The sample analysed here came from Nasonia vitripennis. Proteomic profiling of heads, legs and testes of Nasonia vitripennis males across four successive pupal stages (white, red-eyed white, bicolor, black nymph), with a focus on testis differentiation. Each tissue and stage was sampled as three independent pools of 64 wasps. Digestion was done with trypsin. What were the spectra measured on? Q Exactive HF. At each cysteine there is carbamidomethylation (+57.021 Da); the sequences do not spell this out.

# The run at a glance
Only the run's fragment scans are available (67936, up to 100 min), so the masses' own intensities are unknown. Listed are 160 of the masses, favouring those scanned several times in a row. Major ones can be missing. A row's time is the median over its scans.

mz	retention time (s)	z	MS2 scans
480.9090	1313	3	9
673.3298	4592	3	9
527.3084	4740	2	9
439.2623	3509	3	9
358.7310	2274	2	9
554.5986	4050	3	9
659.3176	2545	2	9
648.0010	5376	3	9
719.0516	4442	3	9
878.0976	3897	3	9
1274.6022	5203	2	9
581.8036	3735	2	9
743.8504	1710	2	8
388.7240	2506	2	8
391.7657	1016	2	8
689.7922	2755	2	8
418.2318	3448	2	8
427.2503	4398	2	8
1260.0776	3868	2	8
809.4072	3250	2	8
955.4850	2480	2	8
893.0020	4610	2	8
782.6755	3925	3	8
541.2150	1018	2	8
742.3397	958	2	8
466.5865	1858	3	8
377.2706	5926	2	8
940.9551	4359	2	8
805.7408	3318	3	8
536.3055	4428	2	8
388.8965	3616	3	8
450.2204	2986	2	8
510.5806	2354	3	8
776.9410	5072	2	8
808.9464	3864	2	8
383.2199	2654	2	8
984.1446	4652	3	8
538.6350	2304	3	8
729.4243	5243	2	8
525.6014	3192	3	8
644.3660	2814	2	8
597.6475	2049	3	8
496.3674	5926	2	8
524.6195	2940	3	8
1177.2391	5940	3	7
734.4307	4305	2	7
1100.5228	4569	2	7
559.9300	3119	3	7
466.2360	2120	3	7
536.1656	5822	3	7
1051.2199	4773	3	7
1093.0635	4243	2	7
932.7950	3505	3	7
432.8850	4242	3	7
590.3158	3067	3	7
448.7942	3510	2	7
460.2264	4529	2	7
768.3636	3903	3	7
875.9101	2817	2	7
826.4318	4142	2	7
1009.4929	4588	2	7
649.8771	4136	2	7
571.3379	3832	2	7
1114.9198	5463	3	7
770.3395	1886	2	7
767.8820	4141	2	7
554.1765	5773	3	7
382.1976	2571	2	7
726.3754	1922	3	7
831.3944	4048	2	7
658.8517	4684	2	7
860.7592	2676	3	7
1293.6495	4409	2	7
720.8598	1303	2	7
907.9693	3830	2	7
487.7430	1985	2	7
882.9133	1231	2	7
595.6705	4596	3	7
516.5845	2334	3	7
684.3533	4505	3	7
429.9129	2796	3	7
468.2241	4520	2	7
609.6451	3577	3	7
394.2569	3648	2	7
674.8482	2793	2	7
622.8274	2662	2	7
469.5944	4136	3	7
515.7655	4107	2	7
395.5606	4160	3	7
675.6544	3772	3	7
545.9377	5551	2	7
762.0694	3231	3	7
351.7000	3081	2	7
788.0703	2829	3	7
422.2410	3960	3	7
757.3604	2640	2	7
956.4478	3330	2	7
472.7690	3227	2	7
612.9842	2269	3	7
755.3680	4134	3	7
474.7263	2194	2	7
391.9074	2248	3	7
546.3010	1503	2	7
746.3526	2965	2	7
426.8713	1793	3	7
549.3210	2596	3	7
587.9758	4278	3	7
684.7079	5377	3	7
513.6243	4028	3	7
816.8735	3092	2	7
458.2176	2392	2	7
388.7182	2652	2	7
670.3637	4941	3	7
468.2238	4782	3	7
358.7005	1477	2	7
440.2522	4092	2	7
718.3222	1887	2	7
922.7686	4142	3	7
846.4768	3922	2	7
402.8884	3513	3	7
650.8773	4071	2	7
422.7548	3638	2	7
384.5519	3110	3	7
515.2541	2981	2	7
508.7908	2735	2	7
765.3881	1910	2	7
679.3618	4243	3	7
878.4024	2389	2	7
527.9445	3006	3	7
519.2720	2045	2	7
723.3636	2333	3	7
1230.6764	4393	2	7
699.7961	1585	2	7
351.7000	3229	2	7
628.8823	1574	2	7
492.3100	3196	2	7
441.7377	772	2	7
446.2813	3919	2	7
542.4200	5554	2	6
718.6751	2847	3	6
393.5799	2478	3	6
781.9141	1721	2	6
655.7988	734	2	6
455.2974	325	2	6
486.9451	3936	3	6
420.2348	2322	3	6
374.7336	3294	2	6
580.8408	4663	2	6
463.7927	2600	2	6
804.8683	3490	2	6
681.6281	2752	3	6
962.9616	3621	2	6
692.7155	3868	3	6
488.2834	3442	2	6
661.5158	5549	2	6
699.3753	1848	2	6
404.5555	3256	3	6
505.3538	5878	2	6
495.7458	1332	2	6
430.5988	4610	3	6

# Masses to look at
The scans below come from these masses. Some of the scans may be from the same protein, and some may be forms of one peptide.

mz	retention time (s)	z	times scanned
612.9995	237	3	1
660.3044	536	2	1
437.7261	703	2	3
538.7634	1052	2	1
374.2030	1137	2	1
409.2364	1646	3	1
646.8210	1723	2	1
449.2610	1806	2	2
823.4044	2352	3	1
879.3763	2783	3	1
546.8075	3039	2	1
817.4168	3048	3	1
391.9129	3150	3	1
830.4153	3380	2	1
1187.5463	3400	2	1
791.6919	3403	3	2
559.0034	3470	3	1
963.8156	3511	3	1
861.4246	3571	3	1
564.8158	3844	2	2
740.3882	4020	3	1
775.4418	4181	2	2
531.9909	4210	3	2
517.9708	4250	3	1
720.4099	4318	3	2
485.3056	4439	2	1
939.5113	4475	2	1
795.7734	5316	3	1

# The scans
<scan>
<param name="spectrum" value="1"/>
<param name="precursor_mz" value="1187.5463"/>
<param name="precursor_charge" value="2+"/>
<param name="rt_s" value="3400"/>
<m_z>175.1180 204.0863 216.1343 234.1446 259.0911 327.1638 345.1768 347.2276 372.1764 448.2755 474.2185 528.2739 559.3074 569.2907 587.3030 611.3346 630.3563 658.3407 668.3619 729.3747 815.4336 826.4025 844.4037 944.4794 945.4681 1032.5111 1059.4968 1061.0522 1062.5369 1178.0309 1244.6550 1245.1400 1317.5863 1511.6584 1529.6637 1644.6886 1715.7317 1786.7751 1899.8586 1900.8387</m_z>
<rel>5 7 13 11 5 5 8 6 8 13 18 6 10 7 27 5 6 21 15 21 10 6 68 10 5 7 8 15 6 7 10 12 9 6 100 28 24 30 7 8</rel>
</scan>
Candidate: SKEEIAADPDEEDEFGYTLSK as its M+1 isotope
Reliability: 99%
Protein: Multiple PDZ domain protein (A0A7M7QCN3)
Annotated peaks: {"y13": 1529.6637, "b8": 844.4037, "y16": 1786.7751, "y14": 1644.6886, "b5": 587.3030, "y15": 1715.7317, "b7": 729.3747, "b6": 658.3407, "b4": 474.2185, "y6": 668.3619, "b2": 216.1343, "y4": 448.2755, "y2": 234.1446, "y8": 944.4794, "y7": 815.4336, "a5": 559.3074, "y11": 1317.5863, "b3": 345.1768, "y9": 1059.4968, "int EEI": 372.1764, "y17": 1899.8586, "precursor-H2O++": 1178.0309, "b5-H2O": 569.2907, "y3": 347.2276, "b8-H2O": 826.4025, "y13-H2O": 1511.6584, "int EE": 259.0911, "y5": 611.3346, "b3-H2O": 327.1638}

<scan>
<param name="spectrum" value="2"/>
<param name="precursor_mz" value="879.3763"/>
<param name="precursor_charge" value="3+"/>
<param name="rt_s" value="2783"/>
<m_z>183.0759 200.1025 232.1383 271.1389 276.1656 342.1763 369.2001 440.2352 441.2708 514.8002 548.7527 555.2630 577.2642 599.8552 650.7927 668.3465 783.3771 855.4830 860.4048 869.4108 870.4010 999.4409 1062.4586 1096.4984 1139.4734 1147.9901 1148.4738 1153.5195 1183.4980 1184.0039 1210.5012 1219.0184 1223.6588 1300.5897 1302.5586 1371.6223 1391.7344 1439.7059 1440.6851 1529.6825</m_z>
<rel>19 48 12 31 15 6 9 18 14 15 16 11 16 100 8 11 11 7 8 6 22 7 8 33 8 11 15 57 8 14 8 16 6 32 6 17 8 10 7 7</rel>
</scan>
Candidate: AQAAGDNSYDNGTAFGPESDLDAHGR
Reliability: 99%
Protein: Multiple PDZ domain protein (A0A7M7QCN3)
Annotated peaks: {"y11": 1153.5195, "b2": 200.1025, "y10": 1096.4984, "y12": 1300.5897, "b3": 271.1389, "y8": 870.4010, "b2-NH3": 183.0759, "y4": 440.2352, "y13": 1371.6223, "y11++": 577.2642, "y10++": 548.7527, "y24++": 1219.0184, "y23++ M+1": 1184.0039, "y2": 232.1383, "y5": 555.2630, "y7": 783.3771, "y6": 668.3465, "y22++": 1147.9901, "y3": 369.2001, "y24-NH3++": 1210.5012, "y22-NH3++": 1139.4734, "y12++": 650.7927, "y23++": 1183.4980, "y15": 1529.6825, "y9": 999.4409, "b4": 342.1763}

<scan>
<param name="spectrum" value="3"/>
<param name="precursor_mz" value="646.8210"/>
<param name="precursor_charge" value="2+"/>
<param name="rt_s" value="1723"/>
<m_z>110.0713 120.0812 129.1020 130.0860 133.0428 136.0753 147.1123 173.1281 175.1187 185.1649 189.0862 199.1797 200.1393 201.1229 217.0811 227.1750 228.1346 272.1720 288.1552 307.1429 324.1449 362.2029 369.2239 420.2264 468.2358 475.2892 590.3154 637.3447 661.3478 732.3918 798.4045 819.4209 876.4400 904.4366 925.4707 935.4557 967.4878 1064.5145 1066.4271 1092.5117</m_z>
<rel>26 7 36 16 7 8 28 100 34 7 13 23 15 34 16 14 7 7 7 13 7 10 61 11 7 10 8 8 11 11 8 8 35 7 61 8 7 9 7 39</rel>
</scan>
Candidate: SISEGSAADLSQK
Reliability: 99%
Protein: Multiple PDZ domain protein (A0A7M7QCN3)
Annotated peaks: {"a2": 173.1281, "y11": 1092.5117, "y1-H2O": 129.1020, "y9": 876.4400, "b2": 201.1229, "y1": 147.1123, "y1-NH3": 130.0860, "int SE": 217.0811, "int SE-CO": 189.0862, "y7": 732.3918, "y6": 661.3478, "y3": 362.2029, "y4": 475.2892, "y8": 819.4209, "y5": 590.3154, "b3": 288.1552}

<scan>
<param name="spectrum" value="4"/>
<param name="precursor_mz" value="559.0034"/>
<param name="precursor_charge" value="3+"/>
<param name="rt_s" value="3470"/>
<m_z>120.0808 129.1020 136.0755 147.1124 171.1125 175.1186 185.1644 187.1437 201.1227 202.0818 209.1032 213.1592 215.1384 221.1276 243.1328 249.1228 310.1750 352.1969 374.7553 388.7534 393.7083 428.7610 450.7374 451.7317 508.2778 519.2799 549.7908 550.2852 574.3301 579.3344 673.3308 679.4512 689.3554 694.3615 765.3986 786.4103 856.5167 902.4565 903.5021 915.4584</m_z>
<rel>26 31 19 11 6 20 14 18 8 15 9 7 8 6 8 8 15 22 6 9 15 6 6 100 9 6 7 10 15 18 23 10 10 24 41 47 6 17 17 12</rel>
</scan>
Candidate: IGVAKPLPIPDSIAQR
Reliability: 90%
Protein: Multiple PDZ domain protein (A0A7M7QCN3)
Annotated peaks: {"y7": 786.4103, "y1": 175.1186, "y5": 574.3301, "y7++": 393.7083, "y6": 689.3554, "b7": 679.4512, "b8++": 388.7534, "b2": 171.1125}

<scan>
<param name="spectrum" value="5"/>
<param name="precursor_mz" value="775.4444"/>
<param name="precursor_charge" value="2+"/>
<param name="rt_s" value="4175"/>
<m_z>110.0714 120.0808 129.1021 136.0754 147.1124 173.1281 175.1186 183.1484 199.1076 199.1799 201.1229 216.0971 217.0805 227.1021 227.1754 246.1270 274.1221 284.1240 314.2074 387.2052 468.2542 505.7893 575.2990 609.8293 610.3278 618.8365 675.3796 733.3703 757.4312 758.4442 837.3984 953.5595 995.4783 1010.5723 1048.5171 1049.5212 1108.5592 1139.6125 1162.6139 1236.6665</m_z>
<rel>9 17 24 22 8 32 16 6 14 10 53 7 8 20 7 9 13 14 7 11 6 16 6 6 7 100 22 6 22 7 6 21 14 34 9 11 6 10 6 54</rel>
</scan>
Candidate: SILPEGPVGQNGILR
Reliability: 90%
Protein: Multiple PDZ domain protein (A0A7M7QCN3)
Annotated peaks: {"y12++": 618.8365, "y12": 1236.6665, "b2": 201.1229, "y10": 1010.5723, "a2": 173.1281, "y13++": 675.3796, "y7": 757.4312, "y9": 953.5595, "int PE": 227.1021, "y1": 175.1186, "y10++": 505.7893, "int PEG": 284.1240, "int PE-CO": 199.1076, "y11": 1139.6125, "int IL-CO": 199.1799, "y12-NH3++": 610.3278, "int IL": 227.1754, "b3": 314.2074, "y12-H2O++": 609.8293}

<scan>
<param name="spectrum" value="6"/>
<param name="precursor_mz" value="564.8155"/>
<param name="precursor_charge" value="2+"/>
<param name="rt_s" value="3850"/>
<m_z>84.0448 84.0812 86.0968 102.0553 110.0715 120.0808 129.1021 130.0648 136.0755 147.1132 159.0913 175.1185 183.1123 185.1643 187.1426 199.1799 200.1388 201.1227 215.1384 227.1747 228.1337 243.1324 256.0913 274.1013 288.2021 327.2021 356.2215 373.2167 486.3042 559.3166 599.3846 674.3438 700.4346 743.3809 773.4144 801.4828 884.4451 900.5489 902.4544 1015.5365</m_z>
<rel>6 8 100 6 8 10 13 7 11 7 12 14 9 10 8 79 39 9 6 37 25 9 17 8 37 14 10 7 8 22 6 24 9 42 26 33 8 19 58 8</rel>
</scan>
Candidate: IIEVDGVDLR
Reliability: 99%
Protein: Multiple PDZ domain protein (A0A7M7QCN3)
Annotated peaks: {"imm L/I": 86.0968, "a2": 199.1799, "y8": 902.4544, "y2": 288.2021, "b2": 227.1747, "y7": 773.4144, "y6": 674.3438, "y5": 559.3166, "y1": 175.1185, "int IE": 243.1324, "y9": 1015.5365, "y8-H2O": 884.4451, "imm E": 102.0553, "imm E-H2O": 84.0448, "int IE-CO": 215.1384}
Looks chimeric with: NLVTTIIPTR (2+), giving b2 228.1337, b3 327.2021, y3 373.2167, y4 486.3042, y5 599.3846, y6 700.4346, y7 801.4828, y8 900.5489

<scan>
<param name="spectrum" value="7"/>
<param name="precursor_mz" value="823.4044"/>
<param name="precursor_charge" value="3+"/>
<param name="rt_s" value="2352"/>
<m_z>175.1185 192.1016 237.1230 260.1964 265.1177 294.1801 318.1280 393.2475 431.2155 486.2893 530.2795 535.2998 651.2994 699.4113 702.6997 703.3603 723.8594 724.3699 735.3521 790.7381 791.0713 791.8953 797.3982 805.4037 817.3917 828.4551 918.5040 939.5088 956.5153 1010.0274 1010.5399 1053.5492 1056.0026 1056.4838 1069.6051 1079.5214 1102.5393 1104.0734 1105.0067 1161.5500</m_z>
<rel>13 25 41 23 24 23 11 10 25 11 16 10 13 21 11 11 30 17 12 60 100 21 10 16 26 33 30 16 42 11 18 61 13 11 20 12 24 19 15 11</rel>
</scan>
Candidate: YTSGGS[Phospho]PTRSPEVIQEGRPELK
Reliability: 90%
Protein: Multiple PDZ domain protein (A0A7M7QCN3)
Annotated peaks: {"precursor-H3PO4+++ M+1": 791.0713, "y20-H3PO4++": 1053.5492, "precursor-H3PO4+++": 790.7381, "y8": 956.5153, "a2": 237.1230, "y7": 828.4551, "y16++": 918.5040, "precursor-H2O+++": 817.3917, "b2": 265.1177, "y20++": 1102.5393, "y2": 260.1964, "y6": 699.4113, "y9": 1069.6051, "y21-H3PO4++": 1104.0734, "b20++": 1105.0067, "b20-H3PO4++": 1056.0026, "b13-H3PO4++": 651.2994, "b21++": 1161.5500, "y19-H3PO4++": 1010.0274, "y4": 486.2893, "y9++": 535.2998}

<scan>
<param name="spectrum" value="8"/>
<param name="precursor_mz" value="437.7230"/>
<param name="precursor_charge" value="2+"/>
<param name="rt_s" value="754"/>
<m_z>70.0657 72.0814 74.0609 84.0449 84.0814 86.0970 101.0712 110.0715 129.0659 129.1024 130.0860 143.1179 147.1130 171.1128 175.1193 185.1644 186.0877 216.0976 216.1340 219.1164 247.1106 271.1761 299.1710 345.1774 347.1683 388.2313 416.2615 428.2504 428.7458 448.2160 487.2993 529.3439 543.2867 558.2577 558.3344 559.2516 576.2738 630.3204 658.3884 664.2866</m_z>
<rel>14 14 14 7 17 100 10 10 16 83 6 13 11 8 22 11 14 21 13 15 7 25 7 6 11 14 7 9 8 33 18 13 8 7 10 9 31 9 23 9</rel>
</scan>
Candidate: AGGLQTGDR
Reliability: 99%
Protein: Multiple PDZ domain protein (A0A7M7QCN3)
Annotated peaks: {"imm L/I": 86.0970, "y4": 448.2160, "y5": 576.2738, "a4": 271.1761, "y1": 175.1193, "y4-NH3++": 216.0976, "b2": 129.0659, "imm T": 74.0609, "b3": 186.0877, "int GL-CO": 143.1179, "y3": 347.1683, "a2": 101.0712, "y5-NH3": 559.2516, "int GL": 171.1128, "b4": 299.1710, "y5-H2O": 558.2577, "imm Q-NH3": 84.0449}
Looks chimeric with: SKEIIQR (2+), giving b2 216.1340, b3 345.1774, y3 416.2615, y4 529.3439, y5 658.3884

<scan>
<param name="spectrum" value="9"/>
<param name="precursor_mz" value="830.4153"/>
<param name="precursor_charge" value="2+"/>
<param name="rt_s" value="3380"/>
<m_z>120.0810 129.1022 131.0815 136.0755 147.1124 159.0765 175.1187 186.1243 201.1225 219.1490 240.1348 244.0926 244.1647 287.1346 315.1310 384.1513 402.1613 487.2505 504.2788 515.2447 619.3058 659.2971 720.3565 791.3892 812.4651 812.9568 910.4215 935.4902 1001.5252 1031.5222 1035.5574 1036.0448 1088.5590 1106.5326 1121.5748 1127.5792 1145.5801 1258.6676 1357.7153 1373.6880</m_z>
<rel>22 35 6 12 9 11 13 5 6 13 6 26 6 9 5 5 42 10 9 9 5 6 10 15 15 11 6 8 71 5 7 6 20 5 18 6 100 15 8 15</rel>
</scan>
Candidate: SAQDIGSPLATDELSR
Reliability: 99%
Protein: Multiple PDZ domain protein (A0A7M7QCN3)
Annotated peaks: {"y11": 1145.5801, "y9": 1001.5252, "b4": 402.1613, "int QD": 244.0926, "y10": 1088.5590, "y12": 1258.6676, "y13": 1373.6880, "y7": 791.3892, "y1": 175.1187, "b2": 159.0765, "y4-NH3": 487.2505, "y6": 720.3565, "b3": 287.1346, "b5": 515.2447, "y4": 504.2788, "y11-H2O": 1127.5792, "a2": 131.0815, "b7": 659.2971, "int LS": 201.1225, "b4-H2O": 384.1513, "y5": 619.3058, "int AQD": 315.1310}

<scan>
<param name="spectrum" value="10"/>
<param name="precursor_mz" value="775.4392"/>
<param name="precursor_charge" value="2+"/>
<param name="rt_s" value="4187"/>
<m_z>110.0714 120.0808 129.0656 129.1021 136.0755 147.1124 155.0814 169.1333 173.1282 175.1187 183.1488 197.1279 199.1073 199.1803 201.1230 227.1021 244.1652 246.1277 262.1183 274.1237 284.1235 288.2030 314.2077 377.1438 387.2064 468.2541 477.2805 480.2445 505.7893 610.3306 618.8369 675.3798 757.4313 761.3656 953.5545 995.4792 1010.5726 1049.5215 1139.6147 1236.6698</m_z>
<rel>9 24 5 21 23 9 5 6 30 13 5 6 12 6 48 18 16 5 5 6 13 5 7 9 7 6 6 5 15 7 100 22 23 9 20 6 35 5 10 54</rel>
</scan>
The same precursor as scan 5 and at about the same time. Shared peaks include scan 5's y7, y9, y10, y10++, y11, y12, y12++ and y13++.
Candidate: SILPEGPVGQNGILR
Reliability: 99%
Protein: Multiple PDZ domain protein (A0A7M7QCN3)
Annotated peaks: {"y12++": 618.8369, "y12": 1236.6698, "b2": 201.1230, "y10": 1010.5726, "a2": 173.1282, "y7": 757.4313, "y13++": 675.3798, "y9": 953.5545, "int PE": 227.1021, "y10++": 505.7893, "int PEG": 284.1235, "y1": 175.1187, "int PE-CO": 199.1073, "y11": 1139.6147, "b3": 314.2077, "y12-NH3++": 610.3306, "int PV-CO": 169.1333, "y9++": 477.2805, "int PV": 197.1279, "int GP": 155.0814, "int PEGPV": 480.2445, "y2": 288.2030}

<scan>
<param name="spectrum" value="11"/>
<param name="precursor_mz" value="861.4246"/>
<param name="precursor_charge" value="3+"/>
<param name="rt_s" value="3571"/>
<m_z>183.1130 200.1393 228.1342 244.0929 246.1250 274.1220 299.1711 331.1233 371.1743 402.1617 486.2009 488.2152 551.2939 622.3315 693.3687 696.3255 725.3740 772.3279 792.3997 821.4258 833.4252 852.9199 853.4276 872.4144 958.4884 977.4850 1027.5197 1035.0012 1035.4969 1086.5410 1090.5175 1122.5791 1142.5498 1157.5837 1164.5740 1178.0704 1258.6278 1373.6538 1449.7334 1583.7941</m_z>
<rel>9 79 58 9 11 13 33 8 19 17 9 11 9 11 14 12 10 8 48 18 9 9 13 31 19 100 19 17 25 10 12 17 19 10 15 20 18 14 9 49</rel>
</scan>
Candidate: NIASQDPLCPIDTAQHQAAFQTR
Reliability: 90%
Protein: Multiple PDZ domain protein (A0A7M7QCN3)
Annotated peaks: {"y17++": 977.4850, "a2": 200.1393, "b2": 228.1342, "y14": 1583.7941, "y14++": 792.3997, "b3": 299.1711, "y15++": 872.4144, "y18++ M+1": 1035.4969, "y21++": 1178.0704, "int PLC": 371.1743, "y20++": 1142.5498, "y8": 958.4884, "y11": 1258.6278, "y7": 821.4258, "y18++": 1035.0012, "int ASQD": 402.1617, "y12": 1373.6538, "y6": 693.3687, "int LC": 274.1220, "y19-NH3++": 1090.5175, "y5": 622.3315, "int LC-CO": 246.1250, "y9": 1086.5410, "y10": 1157.5837, "y4": 551.2939, "int DPLC": 486.2009, "int QD": 244.0929, "int SQD": 331.1233}

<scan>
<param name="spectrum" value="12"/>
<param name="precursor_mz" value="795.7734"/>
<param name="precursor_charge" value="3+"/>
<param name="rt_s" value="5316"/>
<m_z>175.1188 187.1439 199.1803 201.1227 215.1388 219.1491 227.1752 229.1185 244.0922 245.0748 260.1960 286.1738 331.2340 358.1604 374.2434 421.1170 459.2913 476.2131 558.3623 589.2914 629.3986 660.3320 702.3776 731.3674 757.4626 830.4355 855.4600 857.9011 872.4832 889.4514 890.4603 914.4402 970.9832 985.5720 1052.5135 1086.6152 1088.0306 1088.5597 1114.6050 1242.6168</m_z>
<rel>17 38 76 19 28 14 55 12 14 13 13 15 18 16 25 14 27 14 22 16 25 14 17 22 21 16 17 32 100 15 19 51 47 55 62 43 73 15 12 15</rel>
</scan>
Candidate: LLFVNDIGLENATLDQAVQALK
Reliability: 99%
Protein: Multiple PDZ domain protein (A0A7M7QCN3)
Annotated peaks: {"b8": 872.4832, "a2": 199.1803, "b2": 227.1752, "b9": 985.5720, "y10": 1086.6152, "int TL-CO": 187.1439, "int TL": 215.1388, "y4": 459.2913, "b3": 374.2434, "y6": 629.3986, "y5": 558.3623, "y7": 757.4626, "int DI-CO": 201.1227, "y3": 331.2340, "b8-NH3": 855.4600, "b6": 702.3776, "int ATL": 286.1738, "int EN": 244.0922, "int FVND": 476.2131, "y2": 260.1960, "int DI": 229.1185, "b10": 1114.6050}
Looks chimeric with: SAAEMVLADDNFSSIVAAVEEGR (3+), giving y1 175.1188, y5 589.2914, y6 660.3320, y7 731.3674, y8 830.4355

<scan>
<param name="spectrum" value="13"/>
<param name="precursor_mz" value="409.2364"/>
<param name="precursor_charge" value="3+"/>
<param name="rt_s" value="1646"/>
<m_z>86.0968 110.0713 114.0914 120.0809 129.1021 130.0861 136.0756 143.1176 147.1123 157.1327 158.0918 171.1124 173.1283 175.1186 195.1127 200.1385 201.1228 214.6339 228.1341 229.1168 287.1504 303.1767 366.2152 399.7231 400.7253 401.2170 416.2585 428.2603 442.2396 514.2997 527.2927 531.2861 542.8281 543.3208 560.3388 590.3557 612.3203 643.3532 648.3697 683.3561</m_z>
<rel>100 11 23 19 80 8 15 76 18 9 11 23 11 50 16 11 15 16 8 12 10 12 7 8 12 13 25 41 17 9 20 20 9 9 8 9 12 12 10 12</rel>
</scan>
Candidate: GLGISLAGHKDR as its M+2 isotope
Reliability: 99%
Protein: Multiple PDZ domain protein (A0A7M7QCN3)
Annotated peaks: {"imm L/I": 86.0968, "a2": 143.1176, "y1": 175.1186, "b2": 171.1124, "y10++": 527.2927, "y8++": 442.2396, "int IS": 201.1228, "y3-NH3": 401.2170, "y6": 683.3561, "y5": 612.3203, "imm H": 110.0713, "a3": 200.1385, "y1-NH3": 158.0918, "int IS-CO": 173.1283, "b3": 228.1341}

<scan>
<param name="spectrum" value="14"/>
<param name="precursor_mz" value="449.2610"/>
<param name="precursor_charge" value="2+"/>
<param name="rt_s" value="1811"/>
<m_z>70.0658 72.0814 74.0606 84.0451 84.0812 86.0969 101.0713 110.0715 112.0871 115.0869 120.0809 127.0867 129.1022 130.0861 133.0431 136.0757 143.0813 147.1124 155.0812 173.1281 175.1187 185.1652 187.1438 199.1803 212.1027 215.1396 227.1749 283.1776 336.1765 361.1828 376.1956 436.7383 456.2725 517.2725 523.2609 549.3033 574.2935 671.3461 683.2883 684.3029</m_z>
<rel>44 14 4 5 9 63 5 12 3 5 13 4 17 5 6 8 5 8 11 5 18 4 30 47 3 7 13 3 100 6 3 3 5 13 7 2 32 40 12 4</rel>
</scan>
Candidate: ILPGGVADR
Reliability: 65%
Other contenders: IIPGGVADR (30%)
Leucine and isoleucine cannot be told apart here.
Protein: Multiple PDZ domain protein (A0A7M7QCN3)
Annotated peaks (top candidate): {"y7++": 336.1765, "imm L/I": 86.0969, "a2": 199.1803, "imm P": 70.0658, "y7": 671.3461, "y6": 574.2935, "y1": 175.1187, "imm V": 72.0814, "b2": 227.1749, "y5": 517.2725, "int PG": 155.0812, "y3": 361.1828, "int PG-CO": 127.0867, "int PGG": 212.1027, "imm R-NH3": 112.0871}

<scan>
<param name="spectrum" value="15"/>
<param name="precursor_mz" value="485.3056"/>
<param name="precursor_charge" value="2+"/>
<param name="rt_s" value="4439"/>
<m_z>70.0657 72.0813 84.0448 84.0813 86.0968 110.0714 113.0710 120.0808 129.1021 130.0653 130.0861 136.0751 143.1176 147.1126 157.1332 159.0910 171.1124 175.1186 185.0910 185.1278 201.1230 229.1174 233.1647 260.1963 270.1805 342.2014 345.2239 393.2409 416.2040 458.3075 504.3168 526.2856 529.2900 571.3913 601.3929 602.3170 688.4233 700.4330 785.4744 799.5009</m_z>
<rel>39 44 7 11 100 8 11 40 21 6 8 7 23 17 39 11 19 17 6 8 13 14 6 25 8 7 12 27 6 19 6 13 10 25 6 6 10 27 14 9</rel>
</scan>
Candidate: GLVELIVAR
Reliability: 90%
Protein: Multiple PDZ domain protein (A0A7M7QCN3)
Annotated peaks: {"imm L/I": 86.0968, "imm V": 72.0813, "y6": 700.4330, "y5": 571.3913, "a2": 143.1176, "b2": 171.1124, "y4": 458.3075, "y1": 175.1186, "int VE": 229.1174, "int VE-CO": 201.1230, "y3": 345.2239, "y7": 799.5009, "b3": 270.1805, "imm E-H2O": 84.0448, "int LVE": 342.2014}

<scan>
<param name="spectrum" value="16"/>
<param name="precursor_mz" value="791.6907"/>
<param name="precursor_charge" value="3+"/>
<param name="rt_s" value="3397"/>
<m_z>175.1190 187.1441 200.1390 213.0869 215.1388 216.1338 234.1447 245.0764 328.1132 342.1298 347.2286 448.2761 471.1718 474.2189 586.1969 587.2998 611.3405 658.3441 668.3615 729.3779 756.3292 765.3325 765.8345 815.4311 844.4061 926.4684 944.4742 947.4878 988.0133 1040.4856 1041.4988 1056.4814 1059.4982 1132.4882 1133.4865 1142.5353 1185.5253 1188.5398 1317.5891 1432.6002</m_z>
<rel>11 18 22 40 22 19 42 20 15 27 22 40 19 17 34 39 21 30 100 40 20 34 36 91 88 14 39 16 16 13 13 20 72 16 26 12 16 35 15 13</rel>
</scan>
Candidate: SKEEIAADPDEEDEFGYTLSK
Reliability: 99%
Protein: Multiple PDZ domain protein (A0A7M7QCN3)
Annotated peaks: {"y6": 668.3615, "y7": 815.4311, "b8": 844.4061, "y9": 1059.4982, "y2": 234.1447, "int DP": 213.0869, "b7": 729.3779, "y4": 448.2761, "y8": 944.4742, "b5": 587.2998, "y13++ M+1": 765.8345, "y10": 1188.5398, "int PDEED": 586.1969, "y13++": 765.3325, "b6": 658.3441, "int PDE": 342.1298, "int TL": 215.1388, "y3": 347.2286, "y5": 611.3405, "b10": 1056.4814, "y13-H2O++": 756.3292, "int DE": 245.0764, "int PDEE": 471.1718, "b2": 216.1338, "int TL-CO": 187.1441, "b4": 474.2189, "b11": 1185.5253, "y11": 1317.5891, "int DPD": 328.1132, "y8-H2O": 926.4684, "y9-H2O": 1041.4988, "y12": 1432.6002}

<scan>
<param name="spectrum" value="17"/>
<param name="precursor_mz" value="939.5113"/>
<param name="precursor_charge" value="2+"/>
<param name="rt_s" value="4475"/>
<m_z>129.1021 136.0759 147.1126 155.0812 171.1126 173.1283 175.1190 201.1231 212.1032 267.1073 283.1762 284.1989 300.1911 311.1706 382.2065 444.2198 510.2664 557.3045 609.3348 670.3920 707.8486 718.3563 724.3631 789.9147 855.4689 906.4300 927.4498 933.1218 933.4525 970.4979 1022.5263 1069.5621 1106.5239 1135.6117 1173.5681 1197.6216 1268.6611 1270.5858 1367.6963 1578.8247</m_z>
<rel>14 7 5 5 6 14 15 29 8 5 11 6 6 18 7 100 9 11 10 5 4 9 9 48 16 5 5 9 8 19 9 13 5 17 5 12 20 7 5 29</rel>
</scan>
Candidate: SLVPGGVAQVDGQLIPGDR
Reliability: 99%
Protein: Multiple PDZ domain protein (A0A7M7QCN3)
Annotated peaks: {"y4": 444.2198, "y16++": 789.9147, "b2": 201.1231, "y16": 1578.8247, "y12": 1268.6611, "y9": 970.4979, "int VPGG": 311.1706, "y8": 855.4689, "y1": 175.1190, "a2": 173.1283, "y10": 1069.5621, "y11": 1197.6216, "y5": 557.3045, "int PGGVAQ": 510.2664, "int PGG": 212.1032, "int PGGVA": 382.2065, "b3": 300.1911, "int VA": 171.1126, "y6": 670.3920, "int PG": 155.0812}

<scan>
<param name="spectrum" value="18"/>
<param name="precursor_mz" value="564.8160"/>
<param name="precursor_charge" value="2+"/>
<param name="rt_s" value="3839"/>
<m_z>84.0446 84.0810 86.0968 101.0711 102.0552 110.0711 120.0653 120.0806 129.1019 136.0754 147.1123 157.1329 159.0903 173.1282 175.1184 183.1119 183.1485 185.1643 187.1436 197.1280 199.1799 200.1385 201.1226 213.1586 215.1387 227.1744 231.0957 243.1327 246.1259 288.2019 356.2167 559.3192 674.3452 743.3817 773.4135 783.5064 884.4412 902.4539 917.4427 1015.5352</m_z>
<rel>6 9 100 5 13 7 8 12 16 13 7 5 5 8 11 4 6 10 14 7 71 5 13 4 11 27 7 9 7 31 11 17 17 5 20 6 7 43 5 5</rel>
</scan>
The same precursor as scan 6 and at about the same time. The peaks in common include that scan's b2, y1, y2, y5, y6, y7, y8 and y9.
Candidate: IIEVDGVDLR
Reliability: 99%
Protein: Multiple PDZ domain protein (A0A7M7QCN3)
Annotated peaks: {"imm L/I": 86.0968, "a2": 199.1799, "y8": 902.4539, "y2": 288.2019, "b2": 227.1744, "y7": 773.4135, "y6": 674.3452, "y5": 559.3192, "imm E": 102.0552, "int IE-CO": 215.1387, "y1": 175.1184, "b3": 356.2167, "int IE": 243.1327, "y8-H2O": 884.4412, "imm E-H2O": 84.0446, "y9": 1015.5352}

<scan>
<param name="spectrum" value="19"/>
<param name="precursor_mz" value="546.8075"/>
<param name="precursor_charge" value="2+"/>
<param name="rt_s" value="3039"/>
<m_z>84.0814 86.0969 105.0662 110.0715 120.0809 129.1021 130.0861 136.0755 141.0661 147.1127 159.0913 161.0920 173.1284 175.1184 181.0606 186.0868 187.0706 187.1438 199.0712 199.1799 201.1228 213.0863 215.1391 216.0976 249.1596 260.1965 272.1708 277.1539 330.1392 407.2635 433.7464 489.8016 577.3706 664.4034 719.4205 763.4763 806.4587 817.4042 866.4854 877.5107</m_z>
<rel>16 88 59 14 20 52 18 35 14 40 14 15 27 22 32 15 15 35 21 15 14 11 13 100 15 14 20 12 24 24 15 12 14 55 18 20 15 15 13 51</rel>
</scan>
Candidate: SQNVSGIFIK
Reliability: 99%
Protein: Multiple PDZ domain protein (A0A7M7QCN3)
Annotated peaks: {"b2": 216.0976, "imm L/I": 86.0969, "y6": 664.4034, "y1-H2O": 129.1021, "y8": 877.5107, "y1": 147.1127, "b3": 330.1392, "y3": 407.2635, "b2-NH3": 199.0712, "y7": 763.4763, "imm F": 120.0809, "y1-NH3": 130.0861, "imm K-NH3": 84.0814, "y5": 577.3706, "y2": 260.1965}

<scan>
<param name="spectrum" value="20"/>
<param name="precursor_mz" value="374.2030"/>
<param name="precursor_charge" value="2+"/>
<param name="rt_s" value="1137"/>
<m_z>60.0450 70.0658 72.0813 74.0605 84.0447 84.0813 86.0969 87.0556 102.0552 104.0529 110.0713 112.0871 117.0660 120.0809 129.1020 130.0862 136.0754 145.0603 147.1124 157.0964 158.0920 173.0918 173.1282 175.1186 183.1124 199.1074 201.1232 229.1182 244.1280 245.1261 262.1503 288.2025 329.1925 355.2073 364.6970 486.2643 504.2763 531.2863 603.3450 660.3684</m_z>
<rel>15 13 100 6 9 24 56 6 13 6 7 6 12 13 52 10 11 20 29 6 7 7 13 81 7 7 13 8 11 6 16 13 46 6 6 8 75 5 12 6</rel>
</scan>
Candidate: SGVEISR
Reliability: 99%
Protein: Multiple PDZ domain protein (A0A7M7QCN3)
Annotated peaks: {"imm V": 72.0813, "y1": 175.1186, "y4": 504.2763, "imm L/I": 86.0969, "int GV-CO": 129.1020, "b2": 145.0603, "y2": 262.1503, "a1": 60.0450, "int IS": 201.1232, "int IS-CO": 173.1282, "imm E": 102.0552, "a2": 117.0660, "y5": 603.3450, "b3": 244.1280, "imm E-H2O": 84.0447, "int VE": 229.1182, "y4-H2O": 486.2643, "int IS-H2O": 183.1124, "y1-NH3": 158.0920, "int GV": 157.0964, "y2-NH3": 245.1261, "y6": 660.3684, "imm R-NH3": 112.0871}

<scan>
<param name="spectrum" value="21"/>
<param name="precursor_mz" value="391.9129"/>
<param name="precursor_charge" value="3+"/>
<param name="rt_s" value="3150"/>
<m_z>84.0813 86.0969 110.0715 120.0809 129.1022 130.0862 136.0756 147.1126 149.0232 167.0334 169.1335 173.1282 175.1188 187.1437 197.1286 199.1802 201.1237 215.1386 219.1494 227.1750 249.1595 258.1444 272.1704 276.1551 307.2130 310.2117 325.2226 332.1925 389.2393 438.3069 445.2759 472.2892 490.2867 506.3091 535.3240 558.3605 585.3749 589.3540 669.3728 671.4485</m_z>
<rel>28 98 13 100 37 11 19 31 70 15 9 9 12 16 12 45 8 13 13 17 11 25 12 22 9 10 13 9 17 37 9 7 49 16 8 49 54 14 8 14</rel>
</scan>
Candidate: KPVLFVTLEK
Reliability: 99%
Protein: Multiple PDZ domain protein (A0A7M7QCN3)
Annotated peaks: {"imm F": 120.0809, "imm L/I": 86.0969, "b5": 585.3749, "y4": 490.2867, "y1-H2O": 129.1022, "b4": 438.3069, "y1": 147.1126, "imm K-NH3": 84.0813, "y2-H2O": 258.1444, "y2": 276.1551, "y3": 389.2393, "int TL-CO": 187.1437, "y5": 589.3540, "int TL": 215.1386, "b3": 325.2226, "int PV": 197.1286, "y1-NH3": 130.0862, "int PVL": 310.2117, "int PV-CO": 169.1335, "b3-H2O": 307.2130, "int VT-CO": 173.1282, "int VT": 201.1237}
Looks chimeric with: LLLLNAK (2+), giving b2 227.1750, y3 332.1925, y4 445.2759, y5 558.3605, y6 671.4485

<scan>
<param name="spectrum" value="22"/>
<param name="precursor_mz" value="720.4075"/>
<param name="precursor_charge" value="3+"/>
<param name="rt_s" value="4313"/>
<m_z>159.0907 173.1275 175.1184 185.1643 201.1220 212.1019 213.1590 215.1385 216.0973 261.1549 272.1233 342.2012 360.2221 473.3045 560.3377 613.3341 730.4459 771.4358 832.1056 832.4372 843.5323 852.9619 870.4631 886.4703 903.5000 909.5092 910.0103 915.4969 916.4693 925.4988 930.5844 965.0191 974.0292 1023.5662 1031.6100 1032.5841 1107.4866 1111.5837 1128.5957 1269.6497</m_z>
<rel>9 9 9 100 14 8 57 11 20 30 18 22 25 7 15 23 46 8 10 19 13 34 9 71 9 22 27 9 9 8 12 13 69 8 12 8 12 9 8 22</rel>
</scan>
Candidate: LVEIYREPQTSLGLSIVGGK
Reliability: 99%
Protein: Multiple PDZ domain protein (A0A7M7QCN3)
Annotated peaks: {"a2": 185.1643, "b7-NH3": 886.4703, "y18++": 974.0292, "b2": 213.1590, "y8": 730.4459, "y16++": 852.9619, "y3": 261.1549, "y17++ M+1": 910.0103, "y4": 360.2221, "b3": 342.2012, "y17++": 909.5092, "y6": 560.3377, "int SL": 201.1220, "y18-H2O++": 965.0191, "y9": 843.5323, "y11": 1031.6100, "b7": 903.5000, "b9-NH3": 1111.5837, "int SL-CO": 173.1275, "y15++": 771.4358, "y19++": 1023.5662, "b9": 1128.5957, "y5": 473.3045}

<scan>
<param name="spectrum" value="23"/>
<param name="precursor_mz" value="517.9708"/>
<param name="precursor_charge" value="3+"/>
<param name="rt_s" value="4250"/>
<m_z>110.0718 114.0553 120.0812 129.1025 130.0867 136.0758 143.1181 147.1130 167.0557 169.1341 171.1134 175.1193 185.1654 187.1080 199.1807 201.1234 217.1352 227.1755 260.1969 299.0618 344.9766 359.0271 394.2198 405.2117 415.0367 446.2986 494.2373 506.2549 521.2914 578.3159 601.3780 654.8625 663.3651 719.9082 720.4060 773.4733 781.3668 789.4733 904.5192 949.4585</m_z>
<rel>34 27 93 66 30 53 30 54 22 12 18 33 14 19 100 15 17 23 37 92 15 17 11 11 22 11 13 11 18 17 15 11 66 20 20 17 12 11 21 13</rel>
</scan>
Candidate: LLGINHMEVVSVLK
Reliability: 99%
Protein: Multiple PDZ domain protein (A0A7M7QCN3)
Annotated peaks: {"a2": 199.1807, "y12++": 663.3651, "y1-H2O": 129.1025, "y1": 147.1130, "y2": 260.1969, "imm H": 110.0718, "int LG-CO": 143.1181, "y1-NH3": 130.0867, "b2": 227.1755, "y8": 904.5192, "y13++ M+1": 720.4060, "y13++": 719.9082, "int VS": 187.1080, "int LG": 171.1134, "y9++": 521.2914, "y7": 773.4733, "y10++": 578.3159, "y4": 446.2986}

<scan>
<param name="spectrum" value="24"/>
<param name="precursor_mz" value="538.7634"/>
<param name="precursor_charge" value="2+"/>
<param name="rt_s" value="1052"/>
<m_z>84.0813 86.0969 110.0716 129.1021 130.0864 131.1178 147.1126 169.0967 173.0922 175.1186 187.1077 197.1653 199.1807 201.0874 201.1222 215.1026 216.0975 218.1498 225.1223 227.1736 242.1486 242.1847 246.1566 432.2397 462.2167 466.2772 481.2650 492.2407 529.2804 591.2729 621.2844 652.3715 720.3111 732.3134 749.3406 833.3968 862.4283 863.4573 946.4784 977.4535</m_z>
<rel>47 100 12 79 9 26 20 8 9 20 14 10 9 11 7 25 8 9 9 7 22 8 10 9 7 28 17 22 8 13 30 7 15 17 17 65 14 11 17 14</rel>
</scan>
Candidate: VDLQEGGGSSK
Reliability: 99%
Protein: Multiple PDZ domain protein (A0A7M7QCN3)
Annotated peaks: {"imm L/I": 86.0969, "y1-H2O": 129.1021, "imm K-NH3": 84.0813, "y7": 621.2844, "b2": 215.1026, "y6": 492.2407, "y1": 147.1126, "y8": 749.3406, "y8-NH3": 732.3134, "a2": 187.1077, "y10": 977.4535, "y9": 862.4283, "y1-NH3": 130.0864}

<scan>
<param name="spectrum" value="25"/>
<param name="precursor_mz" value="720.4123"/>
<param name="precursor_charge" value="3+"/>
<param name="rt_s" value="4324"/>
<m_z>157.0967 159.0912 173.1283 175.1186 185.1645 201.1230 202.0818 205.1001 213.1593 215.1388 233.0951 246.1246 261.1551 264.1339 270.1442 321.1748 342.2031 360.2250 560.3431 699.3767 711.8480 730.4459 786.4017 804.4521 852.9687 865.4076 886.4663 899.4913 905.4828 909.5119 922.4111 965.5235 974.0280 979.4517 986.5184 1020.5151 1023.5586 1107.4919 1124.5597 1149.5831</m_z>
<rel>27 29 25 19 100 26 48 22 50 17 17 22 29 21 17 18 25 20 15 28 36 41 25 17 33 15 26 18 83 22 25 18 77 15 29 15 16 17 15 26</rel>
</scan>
Same precursor as scan 22 and at about the same time. Recurring here: scan 22's y3, y4, y6, y8, y16++, y17++, y18++ and y19++.
Candidate: LVEIYREPQTSLGLSIVGGK
Reliability: 90%
Protein: Multiple PDZ domain protein (A0A7M7QCN3)
Annotated peaks: {"a2": 185.1645, "y18++": 974.0280, "b2": 213.1593, "y8": 730.4459, "y16++": 852.9687, "y3": 261.1551, "int VG": 157.0967, "b7-NH3": 886.4663, "int SL": 201.1230, "b3": 342.2031, "int SL-CO": 173.1283, "y17++": 909.5119, "y4": 360.2250, "y18-NH3++": 965.5235, "y19++": 1023.5586, "y6": 560.3431}

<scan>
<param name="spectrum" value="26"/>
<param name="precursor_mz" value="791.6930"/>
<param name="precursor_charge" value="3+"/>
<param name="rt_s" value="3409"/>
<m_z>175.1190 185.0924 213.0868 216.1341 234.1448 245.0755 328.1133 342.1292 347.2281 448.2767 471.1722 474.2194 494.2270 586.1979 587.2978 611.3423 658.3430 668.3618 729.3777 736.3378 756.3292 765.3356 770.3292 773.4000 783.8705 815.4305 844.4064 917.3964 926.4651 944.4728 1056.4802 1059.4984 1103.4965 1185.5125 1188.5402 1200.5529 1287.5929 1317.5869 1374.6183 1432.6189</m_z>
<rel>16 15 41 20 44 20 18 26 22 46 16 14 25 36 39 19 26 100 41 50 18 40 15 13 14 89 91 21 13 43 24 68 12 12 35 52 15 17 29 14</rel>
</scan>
The same precursor as scan 16 and at about the same time. Recurring here: scan 16's y6, y7, y8, y9, y10, y11, y12 and y13++.
Candidate: SKEEIAADPDEEDEFGYTLSK
Reliability: 99%
Protein: Multiple PDZ domain protein (A0A7M7QCN3)
Annotated peaks: {"y6": 668.3618, "b8": 844.4064, "y7": 815.4305, "y9": 1059.4984, "y4": 448.2767, "y2": 234.1448, "y8": 944.4728, "int DP": 213.0868, "b7": 729.3777, "y13++": 765.3356, "b5": 587.2978, "int PDEED": 586.1979, "y10": 1188.5402, "int PDE": 342.1292, "b6": 658.3430, "b10": 1056.4802, "y3": 347.2281, "b2": 216.1341, "int DE": 245.0755, "y5": 611.3423, "int DPD": 328.1133, "y13-H2O++": 756.3292, "y11": 1317.5869, "int PDEE": 471.1722, "int DP-CO": 185.0924, "b4": 474.2194, "y12": 1432.6189, "y8-H2O": 926.4651}

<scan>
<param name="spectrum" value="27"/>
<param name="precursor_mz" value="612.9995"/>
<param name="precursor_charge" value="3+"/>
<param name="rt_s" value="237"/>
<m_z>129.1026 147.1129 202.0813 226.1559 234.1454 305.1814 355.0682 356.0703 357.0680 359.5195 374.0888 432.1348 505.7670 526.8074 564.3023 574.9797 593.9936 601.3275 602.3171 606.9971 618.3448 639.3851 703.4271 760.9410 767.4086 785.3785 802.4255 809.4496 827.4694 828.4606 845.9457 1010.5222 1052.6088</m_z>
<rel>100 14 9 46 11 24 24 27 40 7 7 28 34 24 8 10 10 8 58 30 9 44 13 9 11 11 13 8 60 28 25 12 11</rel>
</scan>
Candidate: GGSDDKPKPKPKPAEASK
Reliability: 99%
Protein: Multiple PDZ domain protein (A0A7M7QCN3)
Annotated peaks: {"y1-H2O": 129.1026, "y8": 827.4694, "y6": 602.3171, "int KP": 226.1559, "y12++": 639.3851, "b10++": 505.7670, "precursor-H2O+++": 606.9971, "b5": 432.1348, "b17++": 845.9457, "y3": 305.1814, "y10++": 526.8074, "y1": 147.1129, "b16++": 802.4255, "y13++": 703.4271, "b10": 1010.5222, "y10": 1052.6088, "y2": 234.1454, "b8": 785.3785, "y17+++": 593.9936, "y14++": 760.9410, "b12++": 618.3448, "b3": 202.0813, "y8-H2O": 809.4496}

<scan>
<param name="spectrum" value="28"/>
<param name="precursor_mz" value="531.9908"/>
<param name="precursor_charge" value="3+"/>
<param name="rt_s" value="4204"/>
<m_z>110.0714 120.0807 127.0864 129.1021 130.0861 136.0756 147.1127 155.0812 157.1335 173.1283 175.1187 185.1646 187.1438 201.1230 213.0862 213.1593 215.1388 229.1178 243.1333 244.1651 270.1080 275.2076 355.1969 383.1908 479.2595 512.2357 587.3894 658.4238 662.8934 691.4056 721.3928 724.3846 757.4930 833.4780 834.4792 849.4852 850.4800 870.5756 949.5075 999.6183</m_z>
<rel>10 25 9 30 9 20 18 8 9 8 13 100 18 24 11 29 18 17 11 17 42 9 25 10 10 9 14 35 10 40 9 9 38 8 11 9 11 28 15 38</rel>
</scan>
Candidate: IVGPDIEIVAAQLKK
Reliability: 99%
Protein: Multiple PDZ domain protein (A0A7M7QCN3)
Annotated peaks: {"a2": 185.1646, "int GPD": 270.1080, "y13++": 691.4056, "y7": 757.4930, "y9": 999.6183, "y6": 658.4238, "y1-H2O": 129.1021, "b2": 213.1593, "y8": 870.5756, "int DI-CO": 201.1230, "y1": 147.1127, "int IE-CO": 215.1388, "int DI": 229.1178, "y5": 587.3894, "int IE": 243.1333, "int PD": 213.0862, "y12++": 662.8934, "int GPDI": 383.1908, "y1-NH3": 130.0861, "int GP-CO": 127.0864, "b7": 724.3846, "y2": 275.2076, "int GP": 155.0812}

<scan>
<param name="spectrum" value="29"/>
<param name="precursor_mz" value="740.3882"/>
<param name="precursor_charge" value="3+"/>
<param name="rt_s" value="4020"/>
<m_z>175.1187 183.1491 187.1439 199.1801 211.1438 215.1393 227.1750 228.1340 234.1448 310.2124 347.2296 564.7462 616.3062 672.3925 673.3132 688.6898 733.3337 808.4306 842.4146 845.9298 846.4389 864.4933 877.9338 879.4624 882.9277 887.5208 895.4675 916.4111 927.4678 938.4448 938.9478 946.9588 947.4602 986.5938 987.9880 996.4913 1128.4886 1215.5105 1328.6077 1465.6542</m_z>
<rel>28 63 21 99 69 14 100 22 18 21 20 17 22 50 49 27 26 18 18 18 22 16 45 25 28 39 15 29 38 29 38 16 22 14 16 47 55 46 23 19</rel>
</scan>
Candidate: LLVQSLVHLSPDNEGPTQDR as its M+1 isotope
Reliability: 99%
Protein: Multiple PDZ domain protein (A0A7M7QCN3)
Annotated peaks: {"b2": 227.1750, "a2": 199.1801, "y10": 1128.4886, "y18++": 996.4913, "y11": 1215.5105, "y17-NH3++ M+1": 938.9478, "y17-NH3++": 938.4448, "y8": 916.4111, "y1": 175.1187, "y16++": 882.9277, "y13++": 733.3337, "y12": 1328.6077, "int VQ": 228.1340, "y17++ M+1": 947.4602, "y5": 616.3062, "y13": 1465.6542, "y10++": 564.7462, "y17++": 946.9588, "y18-NH3++": 987.9880, "b9-NH3": 986.5938}

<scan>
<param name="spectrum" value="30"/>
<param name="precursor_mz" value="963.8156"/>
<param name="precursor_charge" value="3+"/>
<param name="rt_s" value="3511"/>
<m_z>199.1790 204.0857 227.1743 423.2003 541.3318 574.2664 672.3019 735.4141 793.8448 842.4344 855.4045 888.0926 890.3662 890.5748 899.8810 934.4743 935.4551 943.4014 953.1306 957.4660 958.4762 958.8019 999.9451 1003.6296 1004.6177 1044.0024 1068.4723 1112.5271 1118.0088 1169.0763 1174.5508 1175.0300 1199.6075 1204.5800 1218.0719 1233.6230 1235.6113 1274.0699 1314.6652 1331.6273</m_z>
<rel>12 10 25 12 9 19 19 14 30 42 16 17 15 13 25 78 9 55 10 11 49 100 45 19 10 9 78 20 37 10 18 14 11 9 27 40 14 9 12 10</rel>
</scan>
Candidate: LLVQSLVHLSPDNEGPTQDRDGGGGGGGR as its M+1 isotope
Reliability: 90%
Protein: Multiple PDZ domain protein (A0A7M7QCN3)
Annotated peaks: {"y22++": 1068.4723, "y20++": 943.4014, "y21++": 999.9451, "y23++": 1118.0088, "y17++": 793.8448, "y25++": 1218.0719, "y19++": 899.8810, "b2": 227.1743, "y15++": 672.3019, "y8": 574.2664, "b9": 1003.6296, "y24++": 1174.5508, "y27+++": 888.0926, "y10++": 423.2003, "a2": 199.1790, "precursor-H2O+++": 957.4660, "y27++": 1331.6273, "b5": 541.3318}

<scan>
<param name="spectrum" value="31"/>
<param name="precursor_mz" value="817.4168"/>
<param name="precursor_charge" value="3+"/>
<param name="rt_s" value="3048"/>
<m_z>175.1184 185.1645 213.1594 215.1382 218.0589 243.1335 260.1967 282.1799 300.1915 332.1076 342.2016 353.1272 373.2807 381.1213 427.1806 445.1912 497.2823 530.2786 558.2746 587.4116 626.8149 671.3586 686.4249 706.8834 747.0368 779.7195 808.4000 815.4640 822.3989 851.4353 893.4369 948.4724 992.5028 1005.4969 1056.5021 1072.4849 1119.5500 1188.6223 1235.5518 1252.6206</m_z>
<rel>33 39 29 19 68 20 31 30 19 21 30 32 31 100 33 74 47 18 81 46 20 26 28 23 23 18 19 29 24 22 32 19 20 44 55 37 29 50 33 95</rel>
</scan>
Candidate: IVEVNGHSLQGYSNHEAVEVLR
Reliability: 90%
Protein: Multiple PDZ domain protein (A0A7M7QCN3)
Annotated peaks: {"y18++": 1005.4969, "a2": 185.1645, "y1": 175.1184, "b3": 342.2016, "y7": 815.4640, "b2": 213.1594, "y20++": 1119.5500, "y6": 686.4249, "y15++": 851.4353, "y17++": 948.4724, "b10-H2O++": 530.2786}
Looks chimeric with: CGYPVYAAEQM[Oxidation]ISK (2+), giving b2 218.0589, b3 381.1213, y7 822.3989, y8 893.4369, y9 1056.5021, y11 1252.6206

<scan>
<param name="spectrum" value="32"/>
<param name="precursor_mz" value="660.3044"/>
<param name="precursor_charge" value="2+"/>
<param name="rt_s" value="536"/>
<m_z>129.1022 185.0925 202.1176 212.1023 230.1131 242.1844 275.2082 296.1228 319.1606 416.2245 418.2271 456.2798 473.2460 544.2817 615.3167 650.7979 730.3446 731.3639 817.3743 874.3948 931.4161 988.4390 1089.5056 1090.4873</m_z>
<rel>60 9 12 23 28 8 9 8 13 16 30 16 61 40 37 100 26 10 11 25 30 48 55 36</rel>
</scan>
Candidate: QTTGGGSDAAGPSGR as its M+1 isotope
Reliability: 99%
Protein: Multiple PDZ domain protein (A0A7M7QCN3)
Annotated peaks: {"precursor-H2O++": 650.7979, "y5": 473.2460, "y13": 1089.5056, "y12": 988.4390, "y6": 544.2817, "y7": 615.3167, "y11": 931.4161, "b2": 230.1131, "y8": 730.3446, "y10": 874.3948, "b2-H2O": 212.1023, "y4": 416.2245, "a2": 202.1176, "y9": 817.3743, "int PS": 185.0925}

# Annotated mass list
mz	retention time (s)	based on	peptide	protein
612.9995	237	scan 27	GGSDDKPKPKPKPAEASK	Multiple PDZ domain protein (A0A7M7QCN3)
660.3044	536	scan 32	QTTGGGSDAAGPSGR as its M+1 isotope	Multiple PDZ domain protein (A0A7M7QCN3)
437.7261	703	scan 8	AGGLQTGDR	Multiple PDZ domain protein (A0A7M7QCN3)
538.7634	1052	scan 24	VDLQEGGGSSK	Multiple PDZ domain protein (A0A7M7QCN3)
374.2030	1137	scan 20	SGVEISR	Multiple PDZ domain protein (A0A7M7QCN3)
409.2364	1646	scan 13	GLGISLAGHKDR as its M+2 isotope	Multiple PDZ domain protein (A0A7M7QCN3)
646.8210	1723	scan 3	SISEGSAADLSQK	Multiple PDZ domain protein (A0A7M7QCN3)
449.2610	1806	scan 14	ILPGGVADR (I or L uncertain)	Multiple PDZ domain protein (A0A7M7QCN3)
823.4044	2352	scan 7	YTSGGS[Phospho]PTRSPEVIQEGRPELK	Multiple PDZ domain protein (A0A7M7QCN3)
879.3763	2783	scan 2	AQAAGDNSYDNGTAFGPESDLDAHGR	Multiple PDZ domain protein (A0A7M7QCN3)
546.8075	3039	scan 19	SQNVSGIFIK	Multiple PDZ domain protein (A0A7M7QCN3)
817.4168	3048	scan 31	IVEVNGHSLQGYSNHEAVEVLR	Multiple PDZ domain protein (A0A7M7QCN3)
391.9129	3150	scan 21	KPVLFVTLEK	Multiple PDZ domain protein (A0A7M7QCN3)
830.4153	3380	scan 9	SAQDIGSPLATDELSR	Multiple PDZ domain protein (A0A7M7QCN3)
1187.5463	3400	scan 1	SKEEIAADPDEEDEFGYTLSK as its M+1 isotope	Multiple PDZ domain protein (A0A7M7QCN3)
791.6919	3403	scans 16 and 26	SKEEIAADPDEEDEFGYTLSK	Multiple PDZ domain protein (A0A7M7QCN3)
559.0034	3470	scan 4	IGVAKPLPIPDSIAQR	Multiple PDZ domain protein (A0A7M7QCN3)
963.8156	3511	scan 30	LLVQSLVHLSPDNEGPTQDRDGGGGGGGR as its M+1 isotope	Multiple PDZ domain protein (A0A7M7QCN3)
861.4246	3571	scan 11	NIASQDPLCPIDTAQHQAAFQTR	Multiple PDZ domain protein (A0A7M7QCN3)
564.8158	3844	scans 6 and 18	IIEVDGVDLR	Multiple PDZ domain protein (A0A7M7QCN3)
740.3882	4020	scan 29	LLVQSLVHLSPDNEGPTQDR as its M+1 isotope	Multiple PDZ domain protein (A0A7M7QCN3)
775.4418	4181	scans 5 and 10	SILPEGPVGQNGILR	Multiple PDZ domain protein (A0A7M7QCN3)
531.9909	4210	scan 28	IVGPDIEIVAAQLKK	Multiple PDZ domain protein (A0A7M7QCN3)
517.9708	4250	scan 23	LLGINHMEVVSVLK	Multiple PDZ domain protein (A0A7M7QCN3)
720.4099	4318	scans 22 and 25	LVEIYREPQTSLGLSIVGGK	Multiple PDZ domain protein (A0A7M7QCN3)
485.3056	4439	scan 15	GLVELIVAR	Multiple PDZ domain protein (A0A7M7QCN3)
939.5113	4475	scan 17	SLVPGGVAQVDGQLIPGDR	Multiple PDZ domain protein (A0A7M7QCN3)
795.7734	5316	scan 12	LLFVNDIGLENATLDQAVQALK	Multiple PDZ domain protein (A0A7M7QCN3)

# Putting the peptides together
- Scans 1, 2, 3, 4, 5, 6, 7, 8, 9, 10, 11, 12, 13, 14, 15, 16, 17, 18, 19, 20, 21, 22, 23, 24, 25, 26, 27, 28, 29, 30, 31 and 32: 27 peptides of Multiple PDZ domain protein (A0A7M7QCN3). These scans cover residues 250-274, 397-405, 504-529, 604-616, 623-644, 762-776, 807-821, 834-847, 860-882, 983-1023, 1032-1047, 1830-1870, 1881-1899, 1919-1947, 1968-1989, 1991-2005, 2034-2051, 2079-2085, 2094-2114, 2124-2133 and 2137-2148 of its 2551 residues.